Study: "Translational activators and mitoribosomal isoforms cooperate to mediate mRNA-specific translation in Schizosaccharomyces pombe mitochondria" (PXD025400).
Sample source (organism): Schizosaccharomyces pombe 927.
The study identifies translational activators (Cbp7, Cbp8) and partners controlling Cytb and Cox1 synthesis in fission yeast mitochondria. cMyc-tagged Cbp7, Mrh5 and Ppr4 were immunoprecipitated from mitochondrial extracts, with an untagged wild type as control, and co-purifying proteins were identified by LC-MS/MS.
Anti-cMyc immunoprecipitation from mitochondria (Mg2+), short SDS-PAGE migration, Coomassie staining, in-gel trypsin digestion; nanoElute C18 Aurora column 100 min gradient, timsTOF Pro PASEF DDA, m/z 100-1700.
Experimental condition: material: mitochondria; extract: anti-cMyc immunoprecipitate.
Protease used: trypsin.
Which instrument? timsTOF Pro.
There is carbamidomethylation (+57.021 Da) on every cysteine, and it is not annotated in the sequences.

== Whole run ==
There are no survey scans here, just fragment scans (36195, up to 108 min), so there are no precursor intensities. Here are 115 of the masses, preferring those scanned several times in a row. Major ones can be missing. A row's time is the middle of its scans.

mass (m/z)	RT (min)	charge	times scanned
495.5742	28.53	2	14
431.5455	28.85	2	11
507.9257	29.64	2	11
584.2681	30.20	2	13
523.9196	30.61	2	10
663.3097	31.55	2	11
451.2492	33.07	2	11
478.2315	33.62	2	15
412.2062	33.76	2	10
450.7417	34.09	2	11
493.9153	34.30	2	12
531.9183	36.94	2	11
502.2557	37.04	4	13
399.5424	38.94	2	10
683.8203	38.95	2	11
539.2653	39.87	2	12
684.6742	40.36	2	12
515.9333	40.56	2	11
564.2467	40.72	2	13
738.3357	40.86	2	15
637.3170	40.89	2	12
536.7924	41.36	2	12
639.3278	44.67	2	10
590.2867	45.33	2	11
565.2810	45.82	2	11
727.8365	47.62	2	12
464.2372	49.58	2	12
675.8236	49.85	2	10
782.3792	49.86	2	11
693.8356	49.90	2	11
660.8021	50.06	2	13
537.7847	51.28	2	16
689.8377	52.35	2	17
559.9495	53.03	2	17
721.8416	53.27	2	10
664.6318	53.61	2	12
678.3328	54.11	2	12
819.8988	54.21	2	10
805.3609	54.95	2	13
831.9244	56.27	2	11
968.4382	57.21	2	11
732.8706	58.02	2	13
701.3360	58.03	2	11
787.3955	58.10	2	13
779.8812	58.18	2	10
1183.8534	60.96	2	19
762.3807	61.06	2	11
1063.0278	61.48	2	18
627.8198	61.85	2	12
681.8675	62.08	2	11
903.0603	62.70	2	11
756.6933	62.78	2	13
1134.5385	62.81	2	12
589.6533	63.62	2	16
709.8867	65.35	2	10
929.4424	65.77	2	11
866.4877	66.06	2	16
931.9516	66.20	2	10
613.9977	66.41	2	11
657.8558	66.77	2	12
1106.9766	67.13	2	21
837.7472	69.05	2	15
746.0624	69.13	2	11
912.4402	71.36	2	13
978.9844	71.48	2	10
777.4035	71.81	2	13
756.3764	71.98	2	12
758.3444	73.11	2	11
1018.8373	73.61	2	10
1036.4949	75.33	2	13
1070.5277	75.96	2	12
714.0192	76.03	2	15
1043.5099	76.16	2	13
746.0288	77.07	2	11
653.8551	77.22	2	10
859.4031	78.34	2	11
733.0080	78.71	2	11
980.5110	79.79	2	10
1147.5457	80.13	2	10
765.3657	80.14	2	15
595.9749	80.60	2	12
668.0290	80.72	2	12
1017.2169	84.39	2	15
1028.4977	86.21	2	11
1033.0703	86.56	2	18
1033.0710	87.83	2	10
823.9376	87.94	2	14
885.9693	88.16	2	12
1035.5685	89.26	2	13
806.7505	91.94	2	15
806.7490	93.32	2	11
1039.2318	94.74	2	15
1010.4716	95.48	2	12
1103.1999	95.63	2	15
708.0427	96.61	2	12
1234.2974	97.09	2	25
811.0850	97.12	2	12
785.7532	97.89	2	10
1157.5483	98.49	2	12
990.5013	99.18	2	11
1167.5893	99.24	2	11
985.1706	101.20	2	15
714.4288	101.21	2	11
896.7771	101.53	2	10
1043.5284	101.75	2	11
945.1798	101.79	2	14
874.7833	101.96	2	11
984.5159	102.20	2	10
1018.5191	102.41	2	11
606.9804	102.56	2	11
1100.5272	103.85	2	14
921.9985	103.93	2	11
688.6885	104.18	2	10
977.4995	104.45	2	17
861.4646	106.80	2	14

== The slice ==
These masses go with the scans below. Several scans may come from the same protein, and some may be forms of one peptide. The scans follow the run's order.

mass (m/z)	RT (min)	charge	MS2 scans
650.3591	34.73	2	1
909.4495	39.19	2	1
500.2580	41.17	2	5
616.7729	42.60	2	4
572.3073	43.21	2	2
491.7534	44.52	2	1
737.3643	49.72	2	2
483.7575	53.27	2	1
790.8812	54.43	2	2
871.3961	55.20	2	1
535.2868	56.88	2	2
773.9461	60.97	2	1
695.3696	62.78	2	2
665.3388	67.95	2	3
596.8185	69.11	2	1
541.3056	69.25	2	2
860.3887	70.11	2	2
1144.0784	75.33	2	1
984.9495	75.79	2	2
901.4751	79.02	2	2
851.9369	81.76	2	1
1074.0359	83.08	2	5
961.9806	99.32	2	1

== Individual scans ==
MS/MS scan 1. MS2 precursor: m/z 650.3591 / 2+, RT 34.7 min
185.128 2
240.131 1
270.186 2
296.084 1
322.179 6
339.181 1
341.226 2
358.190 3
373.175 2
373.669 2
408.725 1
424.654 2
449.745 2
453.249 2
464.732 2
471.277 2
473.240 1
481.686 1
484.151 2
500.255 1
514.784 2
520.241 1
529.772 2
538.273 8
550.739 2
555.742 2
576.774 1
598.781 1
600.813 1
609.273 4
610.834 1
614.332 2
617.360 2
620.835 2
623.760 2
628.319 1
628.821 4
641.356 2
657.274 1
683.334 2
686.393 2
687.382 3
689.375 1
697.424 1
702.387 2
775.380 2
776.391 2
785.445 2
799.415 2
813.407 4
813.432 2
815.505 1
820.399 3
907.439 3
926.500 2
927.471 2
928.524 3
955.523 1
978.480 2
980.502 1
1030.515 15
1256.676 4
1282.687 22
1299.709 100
Top candidate: RSQLEAQIQAR
Confidence: 90%
Ion assignments: {"686.393": "y6", "928.524": "y8", "614.332": "b5", "813.432": "b7", "926.500": "b8", "641.356": "precursor-18^2+", "1299.709": "precursor"}

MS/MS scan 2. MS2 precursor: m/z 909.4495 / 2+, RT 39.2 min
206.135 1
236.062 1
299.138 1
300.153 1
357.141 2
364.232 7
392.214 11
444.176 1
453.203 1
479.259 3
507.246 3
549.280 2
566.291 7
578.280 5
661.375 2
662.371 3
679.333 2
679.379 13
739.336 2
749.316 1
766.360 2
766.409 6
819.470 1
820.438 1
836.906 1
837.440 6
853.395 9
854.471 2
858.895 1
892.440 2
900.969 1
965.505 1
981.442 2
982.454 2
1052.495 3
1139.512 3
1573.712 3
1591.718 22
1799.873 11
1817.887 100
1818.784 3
Top candidate: LLHDSLSAQSSTADGTSK
Confidence: 99%
Ion assignments: {"392.214": "y4", "507.246": "y5", "578.280": "y6", "679.333": "y7", "766.360": "y8", "853.395": "y9", "981.442": "y10", "1052.495": "y11", "1139.512": "y12", "1591.718": "y16", "364.232": "b3", "479.259": "b4", "566.291": "b5", "679.379": "b6", "766.409": "b7", "837.440": "b8", "965.505": "b9", "749.316": "y8-17", "1573.712": "y16-18", "661.375": "b6-18", "1817.887": "precursor", "982.454": "y10 M+1"}

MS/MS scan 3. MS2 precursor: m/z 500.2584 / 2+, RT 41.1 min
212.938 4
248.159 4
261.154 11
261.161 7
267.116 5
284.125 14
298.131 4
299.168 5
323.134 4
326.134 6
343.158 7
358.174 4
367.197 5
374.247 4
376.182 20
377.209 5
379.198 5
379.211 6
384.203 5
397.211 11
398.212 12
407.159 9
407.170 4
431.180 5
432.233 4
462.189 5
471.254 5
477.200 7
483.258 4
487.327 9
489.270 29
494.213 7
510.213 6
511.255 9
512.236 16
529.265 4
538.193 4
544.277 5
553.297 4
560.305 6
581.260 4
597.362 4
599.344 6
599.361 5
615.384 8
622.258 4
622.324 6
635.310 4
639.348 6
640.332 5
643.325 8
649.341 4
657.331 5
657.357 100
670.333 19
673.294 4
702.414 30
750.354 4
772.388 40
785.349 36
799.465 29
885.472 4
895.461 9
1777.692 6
Top candidate: NLDPAIDNK
Confidence: 99%
Ion assignments: {"261.154": "y2", "376.182": "y3", "489.270": "y4", "560.305": "y5", "657.357": "y6", "772.388": "y7", "885.472": "y8", "343.158": "b3", "511.255": "b5", "358.174": "y3-18", "471.254": "y4-18", "639.348": "y6-18", "640.332": "y6-17", "326.134": "b3-17", "483.258": "a5", "284.125": "internal DPA", "397.211": "internal LDPA"}

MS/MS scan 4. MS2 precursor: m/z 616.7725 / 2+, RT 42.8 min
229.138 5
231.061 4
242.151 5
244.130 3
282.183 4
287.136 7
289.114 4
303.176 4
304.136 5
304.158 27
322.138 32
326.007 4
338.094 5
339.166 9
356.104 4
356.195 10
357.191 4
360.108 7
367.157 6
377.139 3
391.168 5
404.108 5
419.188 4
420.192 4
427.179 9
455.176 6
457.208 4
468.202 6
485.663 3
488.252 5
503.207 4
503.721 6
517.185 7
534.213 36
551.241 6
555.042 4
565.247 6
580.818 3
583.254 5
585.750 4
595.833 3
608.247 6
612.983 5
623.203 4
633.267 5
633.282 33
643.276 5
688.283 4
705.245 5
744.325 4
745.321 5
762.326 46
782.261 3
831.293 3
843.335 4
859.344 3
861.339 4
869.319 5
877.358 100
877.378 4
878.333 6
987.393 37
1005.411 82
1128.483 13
Top candidate: NLQDEVDDER
Confidence: 99%
Ion assignments: {"304.158": "y2", "419.188": "y3", "534.213": "y4", "633.282": "y5", "762.326": "y6", "877.358": "y7", "1005.411": "y8", "503.207": "y8^2+", "356.195": "b3", "287.136": "y2-17", "517.185": "y4-17", "744.325": "y6-18", "859.344": "y7-18", "987.393": "y8-18", "551.241": "y9-17^2+", "339.166": "b3-17", "231.061": "internal DD", "242.151": "internal LQ"}

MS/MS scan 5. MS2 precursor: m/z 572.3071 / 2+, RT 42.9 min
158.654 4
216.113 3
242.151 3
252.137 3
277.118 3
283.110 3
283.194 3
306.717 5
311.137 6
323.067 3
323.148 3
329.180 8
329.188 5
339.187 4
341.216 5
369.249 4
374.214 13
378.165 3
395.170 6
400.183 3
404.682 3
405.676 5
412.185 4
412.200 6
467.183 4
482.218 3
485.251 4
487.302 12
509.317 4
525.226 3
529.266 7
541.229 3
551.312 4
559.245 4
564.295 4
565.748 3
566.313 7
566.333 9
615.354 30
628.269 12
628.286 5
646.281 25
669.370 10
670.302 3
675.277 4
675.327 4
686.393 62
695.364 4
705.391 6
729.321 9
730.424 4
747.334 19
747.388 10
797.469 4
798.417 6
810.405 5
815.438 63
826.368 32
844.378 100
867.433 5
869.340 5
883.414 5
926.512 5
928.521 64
Top candidate: SQLEAQIQAR
Confidence: 99%
Ion assignments: {"374.214": "y3", "487.302": "y4", "615.354": "y5", "686.393": "y6", "815.438": "y7", "928.521": "y8", "329.180": "b3", "529.266": "b5", "669.370": "y6-17", "798.417": "y7-17", "242.151": "internal QL"}

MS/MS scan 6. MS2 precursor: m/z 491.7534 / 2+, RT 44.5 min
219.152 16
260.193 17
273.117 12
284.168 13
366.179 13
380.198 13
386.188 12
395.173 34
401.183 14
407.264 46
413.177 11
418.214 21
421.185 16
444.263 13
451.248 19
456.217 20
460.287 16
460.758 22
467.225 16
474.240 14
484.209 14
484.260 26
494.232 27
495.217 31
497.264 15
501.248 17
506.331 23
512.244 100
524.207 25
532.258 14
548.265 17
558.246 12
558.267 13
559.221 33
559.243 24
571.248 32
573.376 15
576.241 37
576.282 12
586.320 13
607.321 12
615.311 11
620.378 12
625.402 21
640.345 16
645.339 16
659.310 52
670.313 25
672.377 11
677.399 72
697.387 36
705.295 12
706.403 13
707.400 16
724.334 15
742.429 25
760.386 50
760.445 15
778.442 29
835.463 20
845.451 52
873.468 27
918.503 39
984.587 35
Top candidate: M[Oxidation]GTGNVFIK
Confidence: 99%
Ion assignments: {"260.193": "y2", "407.264": "y3", "506.331": "y4", "620.378": "y5", "677.399": "y6", "778.442": "y7", "835.463": "y8", "576.241": "b6", "413.177": "b5-64", "512.244": "b6-64", "559.221": "b6-17", "659.310": "b7-64", "705.295": "b7-18", "273.117": "internal TGN"}

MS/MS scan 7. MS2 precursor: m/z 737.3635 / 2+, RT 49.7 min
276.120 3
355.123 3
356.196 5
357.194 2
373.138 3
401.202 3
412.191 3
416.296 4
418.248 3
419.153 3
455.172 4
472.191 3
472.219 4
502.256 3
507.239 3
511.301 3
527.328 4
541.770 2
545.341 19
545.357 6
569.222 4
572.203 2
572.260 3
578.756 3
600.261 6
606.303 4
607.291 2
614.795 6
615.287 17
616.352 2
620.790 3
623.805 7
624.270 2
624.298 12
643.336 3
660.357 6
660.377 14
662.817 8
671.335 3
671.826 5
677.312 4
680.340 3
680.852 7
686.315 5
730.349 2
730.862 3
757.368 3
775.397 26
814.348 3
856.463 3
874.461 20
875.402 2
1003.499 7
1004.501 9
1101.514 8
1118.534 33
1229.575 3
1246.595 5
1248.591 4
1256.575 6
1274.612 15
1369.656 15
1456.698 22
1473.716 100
Relative to scan 4, the neutral mass is about 241.18 Da heavier. Shared peaks include scan 4's b3. Shifted by that mass: scan 4's y2 to 545.341 (y4 here), y3 to 660.377 (y5 here), y4 to 775.397 (y6 here), y5 to 874.461 (y7 here), y6 to 1003.499 (y8 here).
Top candidate: NLQDEVDDERLK
Confidence: 99%
Ion assignments: {"416.296": "y3", "545.341": "y4", "660.377": "y5", "775.397": "y6", "874.461": "y7", "1003.499": "y8", "502.256": "y8^2+", "1118.534": "y9", "1246.595": "y10", "623.805": "y10^2+", "680.340": "y11^2+", "356.196": "b3", "600.261": "b5", "814.348": "b7", "527.328": "y4-18", "643.336": "y5-17", "856.463": "y7-18", "1101.514": "y9-17", "1229.575": "y10-17", "614.795": "y10-18^2+", "615.287": "y10-17^2+", "671.335": "y11-18^2+", "671.826": "y11-17^2+", "1473.716": "precursor", "355.123": "internal QDE-18", "373.138": "internal QDE"}

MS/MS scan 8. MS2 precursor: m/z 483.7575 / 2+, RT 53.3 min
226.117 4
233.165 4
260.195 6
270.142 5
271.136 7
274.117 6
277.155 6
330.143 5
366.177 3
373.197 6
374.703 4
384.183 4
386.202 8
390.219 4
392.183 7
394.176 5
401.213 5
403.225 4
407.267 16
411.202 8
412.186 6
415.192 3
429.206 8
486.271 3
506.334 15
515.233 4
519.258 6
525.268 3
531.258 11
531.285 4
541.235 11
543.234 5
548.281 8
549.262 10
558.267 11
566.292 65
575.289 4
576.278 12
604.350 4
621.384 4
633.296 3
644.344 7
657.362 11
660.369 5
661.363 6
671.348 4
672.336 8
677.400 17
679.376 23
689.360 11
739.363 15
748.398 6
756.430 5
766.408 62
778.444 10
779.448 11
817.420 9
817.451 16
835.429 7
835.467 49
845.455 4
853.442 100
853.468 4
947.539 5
Relative to scan 6, this peptide measures about 15.99 Da lighter. Recurring here: that scan's y2, y3, y4, y6, y7 and y8.
Top candidate: MGTGNVFIK
Confidence: 99%
Ion assignments: {"260.195": "y2", "407.267": "y3", "506.334": "y4", "677.400": "y6", "778.444": "y7", "835.467": "y8", "660.369": "y6-17", "817.451": "y8-18"}
Likely co-fragmented peptide: ISSIYLDR [z=2] - y4 566.292, y5 679.376, y6 766.408, y7 853.442

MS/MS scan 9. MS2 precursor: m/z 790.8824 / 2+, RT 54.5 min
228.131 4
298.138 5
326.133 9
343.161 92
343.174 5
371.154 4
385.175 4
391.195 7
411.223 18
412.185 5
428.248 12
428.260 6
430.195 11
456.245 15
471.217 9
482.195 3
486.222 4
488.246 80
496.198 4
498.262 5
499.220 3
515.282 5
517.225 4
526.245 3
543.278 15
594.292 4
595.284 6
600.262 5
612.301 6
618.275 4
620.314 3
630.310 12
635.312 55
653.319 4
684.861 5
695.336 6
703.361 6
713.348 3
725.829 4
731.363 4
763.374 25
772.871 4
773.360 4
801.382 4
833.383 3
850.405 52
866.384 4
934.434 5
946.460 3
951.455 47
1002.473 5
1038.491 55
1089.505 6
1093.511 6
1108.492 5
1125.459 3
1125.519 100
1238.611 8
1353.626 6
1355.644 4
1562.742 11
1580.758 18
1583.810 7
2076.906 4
Top candidate: LNDISSTSQFPSER
Confidence: 99%
Ion assignments: {"391.195": "y3", "488.246": "y4", "635.312": "y5", "763.374": "y6", "850.405": "y7", "951.455": "y8", "1038.491": "y9", "1125.519": "y10", "1238.611": "y11", "1353.626": "y12", "228.131": "b2", "343.161": "b3", "456.245": "b4", "543.278": "b5", "630.310": "b6", "731.363": "b7", "946.460": "b9", "1093.511": "b10", "471.217": "y4-17", "833.383": "y7-17", "934.434": "y8-17", "1108.492": "y10-17", "725.829": "y13-17^2+", "326.133": "b3-17", "526.245": "b5-17", "612.301": "b6-18", "713.348": "b7-18", "428.248": "a4", "515.282": "a5", "703.361": "a7", "1580.758": "precursor", "430.195": "internal NDIS"}

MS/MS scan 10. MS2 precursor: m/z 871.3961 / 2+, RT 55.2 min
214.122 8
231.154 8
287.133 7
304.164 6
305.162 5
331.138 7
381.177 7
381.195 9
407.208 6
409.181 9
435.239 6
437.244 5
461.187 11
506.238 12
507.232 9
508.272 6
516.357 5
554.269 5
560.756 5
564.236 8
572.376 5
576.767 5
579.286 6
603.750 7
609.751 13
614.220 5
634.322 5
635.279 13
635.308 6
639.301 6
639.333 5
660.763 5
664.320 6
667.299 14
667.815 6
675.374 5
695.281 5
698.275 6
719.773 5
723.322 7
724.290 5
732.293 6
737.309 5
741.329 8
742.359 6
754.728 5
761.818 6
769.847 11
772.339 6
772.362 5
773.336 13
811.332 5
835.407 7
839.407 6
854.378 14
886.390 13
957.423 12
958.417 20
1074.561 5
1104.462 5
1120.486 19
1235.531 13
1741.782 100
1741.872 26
Top candidate: GFGFVNYANHECAQK
Confidence: 99%
Ion assignments: {"506.238": "y4", "635.279": "y5", "772.339": "y6", "886.390": "y7", "957.423": "y8", "1120.486": "y9", "560.756": "y9^2+", "667.299": "y11^2+", "409.181": "b4", "1741.782": "precursor"}

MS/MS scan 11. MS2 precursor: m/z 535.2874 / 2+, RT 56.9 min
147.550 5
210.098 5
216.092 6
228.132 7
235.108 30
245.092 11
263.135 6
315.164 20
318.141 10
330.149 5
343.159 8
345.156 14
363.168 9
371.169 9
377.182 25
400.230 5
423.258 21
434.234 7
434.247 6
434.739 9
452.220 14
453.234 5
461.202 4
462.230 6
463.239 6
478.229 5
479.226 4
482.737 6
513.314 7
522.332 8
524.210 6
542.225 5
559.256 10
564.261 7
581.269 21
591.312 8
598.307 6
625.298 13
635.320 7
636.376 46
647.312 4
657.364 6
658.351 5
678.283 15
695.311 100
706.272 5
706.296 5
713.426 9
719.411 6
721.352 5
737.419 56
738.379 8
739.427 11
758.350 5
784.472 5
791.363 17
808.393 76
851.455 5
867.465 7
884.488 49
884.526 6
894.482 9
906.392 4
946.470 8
Top candidate: ANFTNVYIK
Confidence: 99%
Ion assignments: {"423.258": "y3", "522.332": "y4", "636.376": "y5", "737.419": "y6", "884.488": "y7", "647.312": "b6", "719.411": "y6-18", "867.465": "y7-17", "434.234": "y7-17^2+", "315.164": "internal TNV", "345.156": "internal NFT-18", "363.168": "internal NFT", "377.182": "internal NVY", "478.229": "internal TNVY"}

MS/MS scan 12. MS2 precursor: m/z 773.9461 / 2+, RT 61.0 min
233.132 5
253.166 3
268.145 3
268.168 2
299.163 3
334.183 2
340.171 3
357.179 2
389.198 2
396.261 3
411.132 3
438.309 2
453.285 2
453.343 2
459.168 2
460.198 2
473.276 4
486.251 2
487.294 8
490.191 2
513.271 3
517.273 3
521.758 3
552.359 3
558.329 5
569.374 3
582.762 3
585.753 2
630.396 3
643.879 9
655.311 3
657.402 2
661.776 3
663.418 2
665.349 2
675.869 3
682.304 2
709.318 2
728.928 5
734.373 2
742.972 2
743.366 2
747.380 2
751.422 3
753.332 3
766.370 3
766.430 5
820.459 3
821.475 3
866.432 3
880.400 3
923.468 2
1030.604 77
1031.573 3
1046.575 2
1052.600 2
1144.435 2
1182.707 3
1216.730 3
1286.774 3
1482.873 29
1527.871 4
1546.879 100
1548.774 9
Top candidate: M[Oxidation]LAGKPLYVALAQR
Confidence: 90%
Ion assignments: {"487.294": "y4", "558.329": "y5", "657.402": "y6", "820.459": "y7", "1030.604": "y9", "1286.774": "y12", "643.879": "y12^2+", "517.273": "b5", "357.179": "y3-17", "663.418": "b7-64", "233.132": "a2", "473.276": "internal PLYV"}

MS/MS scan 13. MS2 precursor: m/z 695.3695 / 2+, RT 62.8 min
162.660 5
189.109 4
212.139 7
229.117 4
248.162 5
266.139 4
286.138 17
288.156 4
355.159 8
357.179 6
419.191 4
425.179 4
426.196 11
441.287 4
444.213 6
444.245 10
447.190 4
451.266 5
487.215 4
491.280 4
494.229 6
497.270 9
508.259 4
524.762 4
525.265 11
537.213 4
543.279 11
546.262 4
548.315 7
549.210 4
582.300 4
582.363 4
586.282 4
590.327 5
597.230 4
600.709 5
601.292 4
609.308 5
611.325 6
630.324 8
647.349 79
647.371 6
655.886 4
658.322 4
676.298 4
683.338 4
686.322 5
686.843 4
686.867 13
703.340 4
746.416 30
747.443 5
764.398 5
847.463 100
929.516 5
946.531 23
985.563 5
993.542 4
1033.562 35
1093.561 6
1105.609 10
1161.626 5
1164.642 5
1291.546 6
Top candidate: DLGASVTVGNSLTR
Confidence: 99%
Ion assignments: {"590.327": "y5", "647.349": "y6", "746.416": "y7", "847.463": "y8", "946.531": "y9", "1033.562": "y10", "1161.626": "y12", "229.117": "b2", "286.138": "b3", "357.179": "b4", "444.213": "b5", "543.279": "b6", "630.324": "y6-17", "929.516": "y9-17", "426.196": "b5-18", "525.265": "b6-18", "288.156": "internal SVT"}

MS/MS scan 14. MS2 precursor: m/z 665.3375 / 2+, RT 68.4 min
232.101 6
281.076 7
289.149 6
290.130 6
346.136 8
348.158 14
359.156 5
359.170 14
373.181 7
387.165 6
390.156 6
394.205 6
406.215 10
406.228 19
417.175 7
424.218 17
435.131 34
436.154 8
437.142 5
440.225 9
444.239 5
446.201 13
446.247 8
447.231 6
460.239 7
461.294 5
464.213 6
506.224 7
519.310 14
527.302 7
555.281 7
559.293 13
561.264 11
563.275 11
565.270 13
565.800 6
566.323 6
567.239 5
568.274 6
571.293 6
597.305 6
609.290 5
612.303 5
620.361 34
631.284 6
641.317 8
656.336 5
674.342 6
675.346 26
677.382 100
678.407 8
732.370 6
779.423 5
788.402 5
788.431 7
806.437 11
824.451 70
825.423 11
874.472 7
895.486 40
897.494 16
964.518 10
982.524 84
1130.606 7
Top candidate: AEFSAFGTITSAK
Confidence: 99%
Ion assignments: {"406.228": "y4", "519.310": "y5", "620.361": "y6", "677.382": "y7", "824.451": "y8", "895.486": "y9", "982.524": "y10", "348.158": "b3", "506.224": "b5", "806.437": "y8-18", "417.175": "b4-18", "656.336": "precursor-18^2+"}

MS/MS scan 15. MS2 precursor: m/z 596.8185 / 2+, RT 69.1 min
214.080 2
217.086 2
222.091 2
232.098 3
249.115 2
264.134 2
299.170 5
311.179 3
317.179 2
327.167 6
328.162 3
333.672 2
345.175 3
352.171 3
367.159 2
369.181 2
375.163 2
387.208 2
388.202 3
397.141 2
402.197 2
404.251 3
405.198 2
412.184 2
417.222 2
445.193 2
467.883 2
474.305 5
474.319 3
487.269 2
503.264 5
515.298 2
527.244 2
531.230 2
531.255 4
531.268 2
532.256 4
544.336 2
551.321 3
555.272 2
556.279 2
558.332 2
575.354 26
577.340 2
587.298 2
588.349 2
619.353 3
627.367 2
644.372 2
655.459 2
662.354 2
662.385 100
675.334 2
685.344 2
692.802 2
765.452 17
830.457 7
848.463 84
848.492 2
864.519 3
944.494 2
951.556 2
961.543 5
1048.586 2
Top candidate: SGSLWSTSVLR
Confidence: 99%
Ion assignments: {"474.305": "y4", "575.354": "y5", "662.385": "y6", "848.463": "y7", "961.543": "y8", "1048.586": "y9", "345.175": "b4", "531.255": "b5", "558.332": "y5-17", "644.372": "y6-18", "830.457": "y7-18", "214.080": "b3-18", "327.167": "b4-18", "503.264": "a5"}

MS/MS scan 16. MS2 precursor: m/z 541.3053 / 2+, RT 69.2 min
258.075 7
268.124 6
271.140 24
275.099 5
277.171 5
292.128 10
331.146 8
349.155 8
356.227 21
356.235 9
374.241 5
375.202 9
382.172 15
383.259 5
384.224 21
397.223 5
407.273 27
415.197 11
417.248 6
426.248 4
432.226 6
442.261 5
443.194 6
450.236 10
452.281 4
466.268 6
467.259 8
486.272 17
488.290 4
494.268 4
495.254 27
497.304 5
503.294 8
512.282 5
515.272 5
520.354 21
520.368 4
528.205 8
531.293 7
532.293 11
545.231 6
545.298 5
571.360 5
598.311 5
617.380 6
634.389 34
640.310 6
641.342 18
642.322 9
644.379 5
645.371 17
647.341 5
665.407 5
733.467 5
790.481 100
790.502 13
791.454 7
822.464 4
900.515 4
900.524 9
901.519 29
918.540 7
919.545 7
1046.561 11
Top candidate: YQGVNLFIK
Confidence: 99%
Ion assignments: {"407.273": "y3", "520.354": "y4", "634.389": "y5", "733.467": "y6", "790.481": "y7", "918.540": "y8", "292.128": "b2", "349.155": "b3", "901.519": "y8-17", "275.099": "b2-17", "331.146": "b3-18", "545.231": "b5-17", "532.293": "precursor-18^2+", "271.140": "internal GVN", "375.202": "internal NLF", "384.224": "internal GVNL", "488.290": "internal NLFI", "919.545": "y8 M+1"}

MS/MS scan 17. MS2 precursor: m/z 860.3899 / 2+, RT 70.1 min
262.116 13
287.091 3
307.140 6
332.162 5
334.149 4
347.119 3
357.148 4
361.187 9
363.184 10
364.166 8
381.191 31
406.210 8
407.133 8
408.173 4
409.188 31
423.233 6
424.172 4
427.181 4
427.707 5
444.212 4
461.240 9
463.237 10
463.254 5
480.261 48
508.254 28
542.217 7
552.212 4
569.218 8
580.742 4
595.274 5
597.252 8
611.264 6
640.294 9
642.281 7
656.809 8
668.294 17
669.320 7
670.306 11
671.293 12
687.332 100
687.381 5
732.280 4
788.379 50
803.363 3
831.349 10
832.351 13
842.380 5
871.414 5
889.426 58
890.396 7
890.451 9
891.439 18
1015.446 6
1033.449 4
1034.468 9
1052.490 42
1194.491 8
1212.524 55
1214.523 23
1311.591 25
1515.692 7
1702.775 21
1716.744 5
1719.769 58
Top candidate: GFGFVCYTTPEEANK
Confidence: 99%
Ion assignments: {"461.240": "y4", "687.332": "y6", "788.379": "y7", "889.426": "y8", "1052.490": "y9", "1212.524": "y10", "1311.591": "y11", "1515.692": "y13", "262.116": "b3", "409.188": "b4", "508.254": "b5", "668.294": "b6", "831.349": "b7", "1033.449": "b9", "444.212": "y4-17", "669.320": "y6-18", "670.306": "y6-17", "871.414": "y8-18", "1015.446": "b9-18", "381.191": "a4", "480.261": "a5", "640.294": "a6", "1719.769": "precursor", "427.181": "internal PEEA"}

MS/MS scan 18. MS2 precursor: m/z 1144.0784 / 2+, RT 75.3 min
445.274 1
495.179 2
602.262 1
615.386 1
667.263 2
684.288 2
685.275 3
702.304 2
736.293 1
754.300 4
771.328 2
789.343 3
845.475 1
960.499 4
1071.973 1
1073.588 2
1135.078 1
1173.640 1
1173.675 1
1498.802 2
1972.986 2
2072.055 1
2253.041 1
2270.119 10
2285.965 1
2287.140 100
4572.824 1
Top candidate: QSVGDNTSPQTVIDTEGLNAIK
Confidence: 90%
Ion assignments: {"445.274": "y4", "615.386": "y6", "845.475": "y8", "960.499": "y9", "1073.588": "y10", "1498.802": "y14", "1972.986": "y19", "2072.055": "y20", "702.304": "b7", "789.343": "b8", "684.288": "b7-18", "685.275": "b7-17", "771.328": "b8-18", "1135.078": "precursor-18^2+", "2287.140": "precursor"}

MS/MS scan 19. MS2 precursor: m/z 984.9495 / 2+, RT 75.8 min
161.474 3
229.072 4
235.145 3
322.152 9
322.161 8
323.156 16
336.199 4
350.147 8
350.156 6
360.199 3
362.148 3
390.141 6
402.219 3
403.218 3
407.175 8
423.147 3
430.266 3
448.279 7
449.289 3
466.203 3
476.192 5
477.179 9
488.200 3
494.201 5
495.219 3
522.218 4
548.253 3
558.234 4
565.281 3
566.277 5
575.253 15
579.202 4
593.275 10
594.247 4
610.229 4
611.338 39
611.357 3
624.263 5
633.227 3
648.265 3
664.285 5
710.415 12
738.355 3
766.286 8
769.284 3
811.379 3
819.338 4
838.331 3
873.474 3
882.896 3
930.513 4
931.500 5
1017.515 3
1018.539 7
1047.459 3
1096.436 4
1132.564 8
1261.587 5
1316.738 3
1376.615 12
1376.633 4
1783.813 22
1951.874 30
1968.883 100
Top candidate: WYGSVDEDSGYVYLTSK
Confidence: 99%
Ion assignments: {"448.279": "y4", "611.338": "y5", "710.415": "y6", "873.474": "y7", "1017.515": "y9", "1132.564": "y10", "1261.587": "y11", "1376.615": "y12", "738.355": "y13^2+", "350.147": "b2", "407.175": "b3", "494.201": "b4", "593.275": "b5", "1096.436": "b10", "430.266": "y4-18", "882.896": "y16-18^2+", "476.192": "b4-18", "575.253": "b5-18", "819.338": "b7-18", "322.152": "a2", "565.281": "a5", "1968.883": "precursor"}

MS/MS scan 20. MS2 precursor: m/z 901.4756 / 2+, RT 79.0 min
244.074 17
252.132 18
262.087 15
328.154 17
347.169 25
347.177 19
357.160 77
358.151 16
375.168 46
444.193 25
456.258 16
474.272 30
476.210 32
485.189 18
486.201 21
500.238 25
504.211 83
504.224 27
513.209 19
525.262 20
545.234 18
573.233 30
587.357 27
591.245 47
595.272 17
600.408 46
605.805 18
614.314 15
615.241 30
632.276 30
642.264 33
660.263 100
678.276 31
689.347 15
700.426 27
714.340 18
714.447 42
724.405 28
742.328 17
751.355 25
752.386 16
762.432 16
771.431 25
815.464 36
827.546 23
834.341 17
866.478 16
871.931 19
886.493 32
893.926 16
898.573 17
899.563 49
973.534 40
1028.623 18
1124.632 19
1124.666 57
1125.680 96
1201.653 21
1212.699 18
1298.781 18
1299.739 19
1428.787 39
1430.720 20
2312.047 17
Top candidate: CTIESSPEALNNIILK
Confidence: 99%
Ion assignments: {"600.408": "y5", "714.447": "y6", "827.546": "y7", "898.573": "y8", "1124.666": "y10", "262.087": "b2", "375.168": "b3", "504.211": "b4", "591.245": "b5", "678.276": "b6", "244.074": "b2-18", "357.160": "b3-18", "486.201": "b4-18", "573.233": "b5-18", "660.263": "b6-18", "347.177": "a3"}

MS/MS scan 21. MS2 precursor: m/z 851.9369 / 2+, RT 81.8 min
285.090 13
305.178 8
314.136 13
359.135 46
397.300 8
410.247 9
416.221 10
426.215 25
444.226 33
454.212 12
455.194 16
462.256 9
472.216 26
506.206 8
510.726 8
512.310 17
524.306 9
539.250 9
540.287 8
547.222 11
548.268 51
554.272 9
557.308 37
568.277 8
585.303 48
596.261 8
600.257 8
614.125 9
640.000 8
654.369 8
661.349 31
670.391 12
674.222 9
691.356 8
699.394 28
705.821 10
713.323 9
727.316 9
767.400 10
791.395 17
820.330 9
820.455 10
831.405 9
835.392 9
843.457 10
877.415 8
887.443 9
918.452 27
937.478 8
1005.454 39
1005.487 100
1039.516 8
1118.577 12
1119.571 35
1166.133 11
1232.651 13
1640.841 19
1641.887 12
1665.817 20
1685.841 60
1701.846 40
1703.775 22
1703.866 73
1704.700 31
Top candidate: WDGLLISQEIDQTGK
Confidence: 99%
Ion assignments: {"305.178": "y3", "548.268": "y5", "661.349": "y6", "918.452": "y8", "1005.487": "y9", "1118.577": "y10", "359.135": "b3", "472.216": "b4", "585.303": "b5", "416.221": "y4-17", "454.212": "b4-18", "767.400": "b7-18", "444.226": "a4", "557.308": "a5"}

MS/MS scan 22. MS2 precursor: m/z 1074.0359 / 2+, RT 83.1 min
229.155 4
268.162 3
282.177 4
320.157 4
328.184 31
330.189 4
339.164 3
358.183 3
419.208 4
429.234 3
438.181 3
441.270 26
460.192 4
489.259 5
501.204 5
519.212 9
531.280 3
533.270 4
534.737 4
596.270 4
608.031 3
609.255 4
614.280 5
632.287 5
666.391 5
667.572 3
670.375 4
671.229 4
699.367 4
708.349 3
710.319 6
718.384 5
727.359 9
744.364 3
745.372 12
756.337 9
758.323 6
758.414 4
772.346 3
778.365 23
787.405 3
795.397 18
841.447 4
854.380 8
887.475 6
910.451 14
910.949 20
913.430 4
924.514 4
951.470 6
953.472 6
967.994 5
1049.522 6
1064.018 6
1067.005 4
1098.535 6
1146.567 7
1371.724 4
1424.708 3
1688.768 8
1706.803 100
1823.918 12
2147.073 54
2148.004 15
Top candidate: DVILPQGYYFGVSSQSTSAK
Confidence: 90%
Ion assignments: {"708.349": "y7", "795.397": "y8", "951.470": "y10", "1098.535": "y11", "1706.803": "y16", "910.451": "y17^2+", "328.184": "b3", "441.270": "b4", "666.391": "b6", "1049.522": "b9", "778.365": "y8-17", "1688.768": "y16-18", "2147.073": "precursor", "756.337": "internal PQGYYF", "910.949": "y17^2+ M+1"}

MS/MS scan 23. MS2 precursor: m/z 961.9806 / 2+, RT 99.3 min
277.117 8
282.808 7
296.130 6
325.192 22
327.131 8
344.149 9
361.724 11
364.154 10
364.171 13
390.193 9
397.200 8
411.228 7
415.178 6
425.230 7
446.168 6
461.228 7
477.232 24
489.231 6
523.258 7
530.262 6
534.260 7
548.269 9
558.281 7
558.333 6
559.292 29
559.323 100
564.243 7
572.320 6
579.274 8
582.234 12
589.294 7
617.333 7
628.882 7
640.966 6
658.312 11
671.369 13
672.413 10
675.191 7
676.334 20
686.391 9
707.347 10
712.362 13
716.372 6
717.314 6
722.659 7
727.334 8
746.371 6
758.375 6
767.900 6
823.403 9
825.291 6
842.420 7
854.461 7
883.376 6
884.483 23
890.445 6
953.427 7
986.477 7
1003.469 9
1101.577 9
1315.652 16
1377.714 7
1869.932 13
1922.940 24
Top candidate: SFELAQFTDPDLPPFAK
Confidence: 99%
Ion assignments: {"559.323": "y5", "672.413": "y6", "884.483": "y8", "364.154": "b3", "477.232": "b4", "548.269": "b5", "676.334": "b6", "823.403": "b7", "530.262": "b5-18", "658.312": "b6-18"}

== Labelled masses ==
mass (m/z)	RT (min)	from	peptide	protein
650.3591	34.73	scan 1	RSQLEAQIQAR	pab1
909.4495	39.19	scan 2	LLHDSLSAQSSTADGTSK	SPBC4F6.05c
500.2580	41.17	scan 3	NLDPAIDNK	pab1
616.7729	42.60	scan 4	NLQDEVDDER	pab1
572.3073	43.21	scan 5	SQLEAQIQAR	pab1
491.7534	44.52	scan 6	M[Oxidation]GTGNVFIK	pab1
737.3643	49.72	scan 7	NLQDEVDDERLK	pab1
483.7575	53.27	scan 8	MGTGNVFIK	pab1
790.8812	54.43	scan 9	LNDISSTSQFPSER	SPBC4F6.05c
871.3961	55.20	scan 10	GFGFVNYANHECAQK	pab1
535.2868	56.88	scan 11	ANFTNVYIK	pab1
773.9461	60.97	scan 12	M[Oxidation]LAGKPLYVALAQR	pab1
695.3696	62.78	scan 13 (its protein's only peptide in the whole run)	DLGASVTVGNSLTR	mrp21 (rests on one peptide)
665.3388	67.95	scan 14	AEFSAFGTITSAK	pab1
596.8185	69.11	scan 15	SGSLWSTSVLR	SPBC4F6.05c
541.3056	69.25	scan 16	YQGVNLFIK	pab1
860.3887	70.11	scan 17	GFGFVCYTTPEEANK	pab1
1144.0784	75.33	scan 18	QSVGDNTSPQTVIDTEGLNAIK	SPBC4F6.05c
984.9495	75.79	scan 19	WYGSVDEDSGYVYLTSK	SPBC4F6.05c
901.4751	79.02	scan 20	CTIESSPEALNNIILK	SPBC4F6.05c
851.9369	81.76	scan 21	WDGLLISQEIDQTGK	SPBC4F6.05c
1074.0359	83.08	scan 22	DVILPQGYYFGVSSQSTSAK	SPBC4F6.05c
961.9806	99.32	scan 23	SFELAQFTDPDLPPFAK	SPBC4F6.05c

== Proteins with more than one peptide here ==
- Scans 1, 3, 4, 5, 6, 7, 8, 10, 11, 12, 14, 16 and 17: 12 peptides of Polyadenylate-binding protein, cytoplasmic and nuclear (pab1, P31209). These scans cover residues 165-182, 258-266, 302-316, 361-394, 405-419, 428-441 and 446-456 of its 653 residues.
- Scans 2, 9, 15, 18, 19, 20, 21, 22 and 23: 9 peptides of L-type lectin-like domain-containing protein C4F6.05c (SPBC4F6.05c, O42707). These scans cover residues 41-57, 64-74, 117-131, 142-174, 195-214, 243-264, 295-308 and 315-332 of its 384 residues.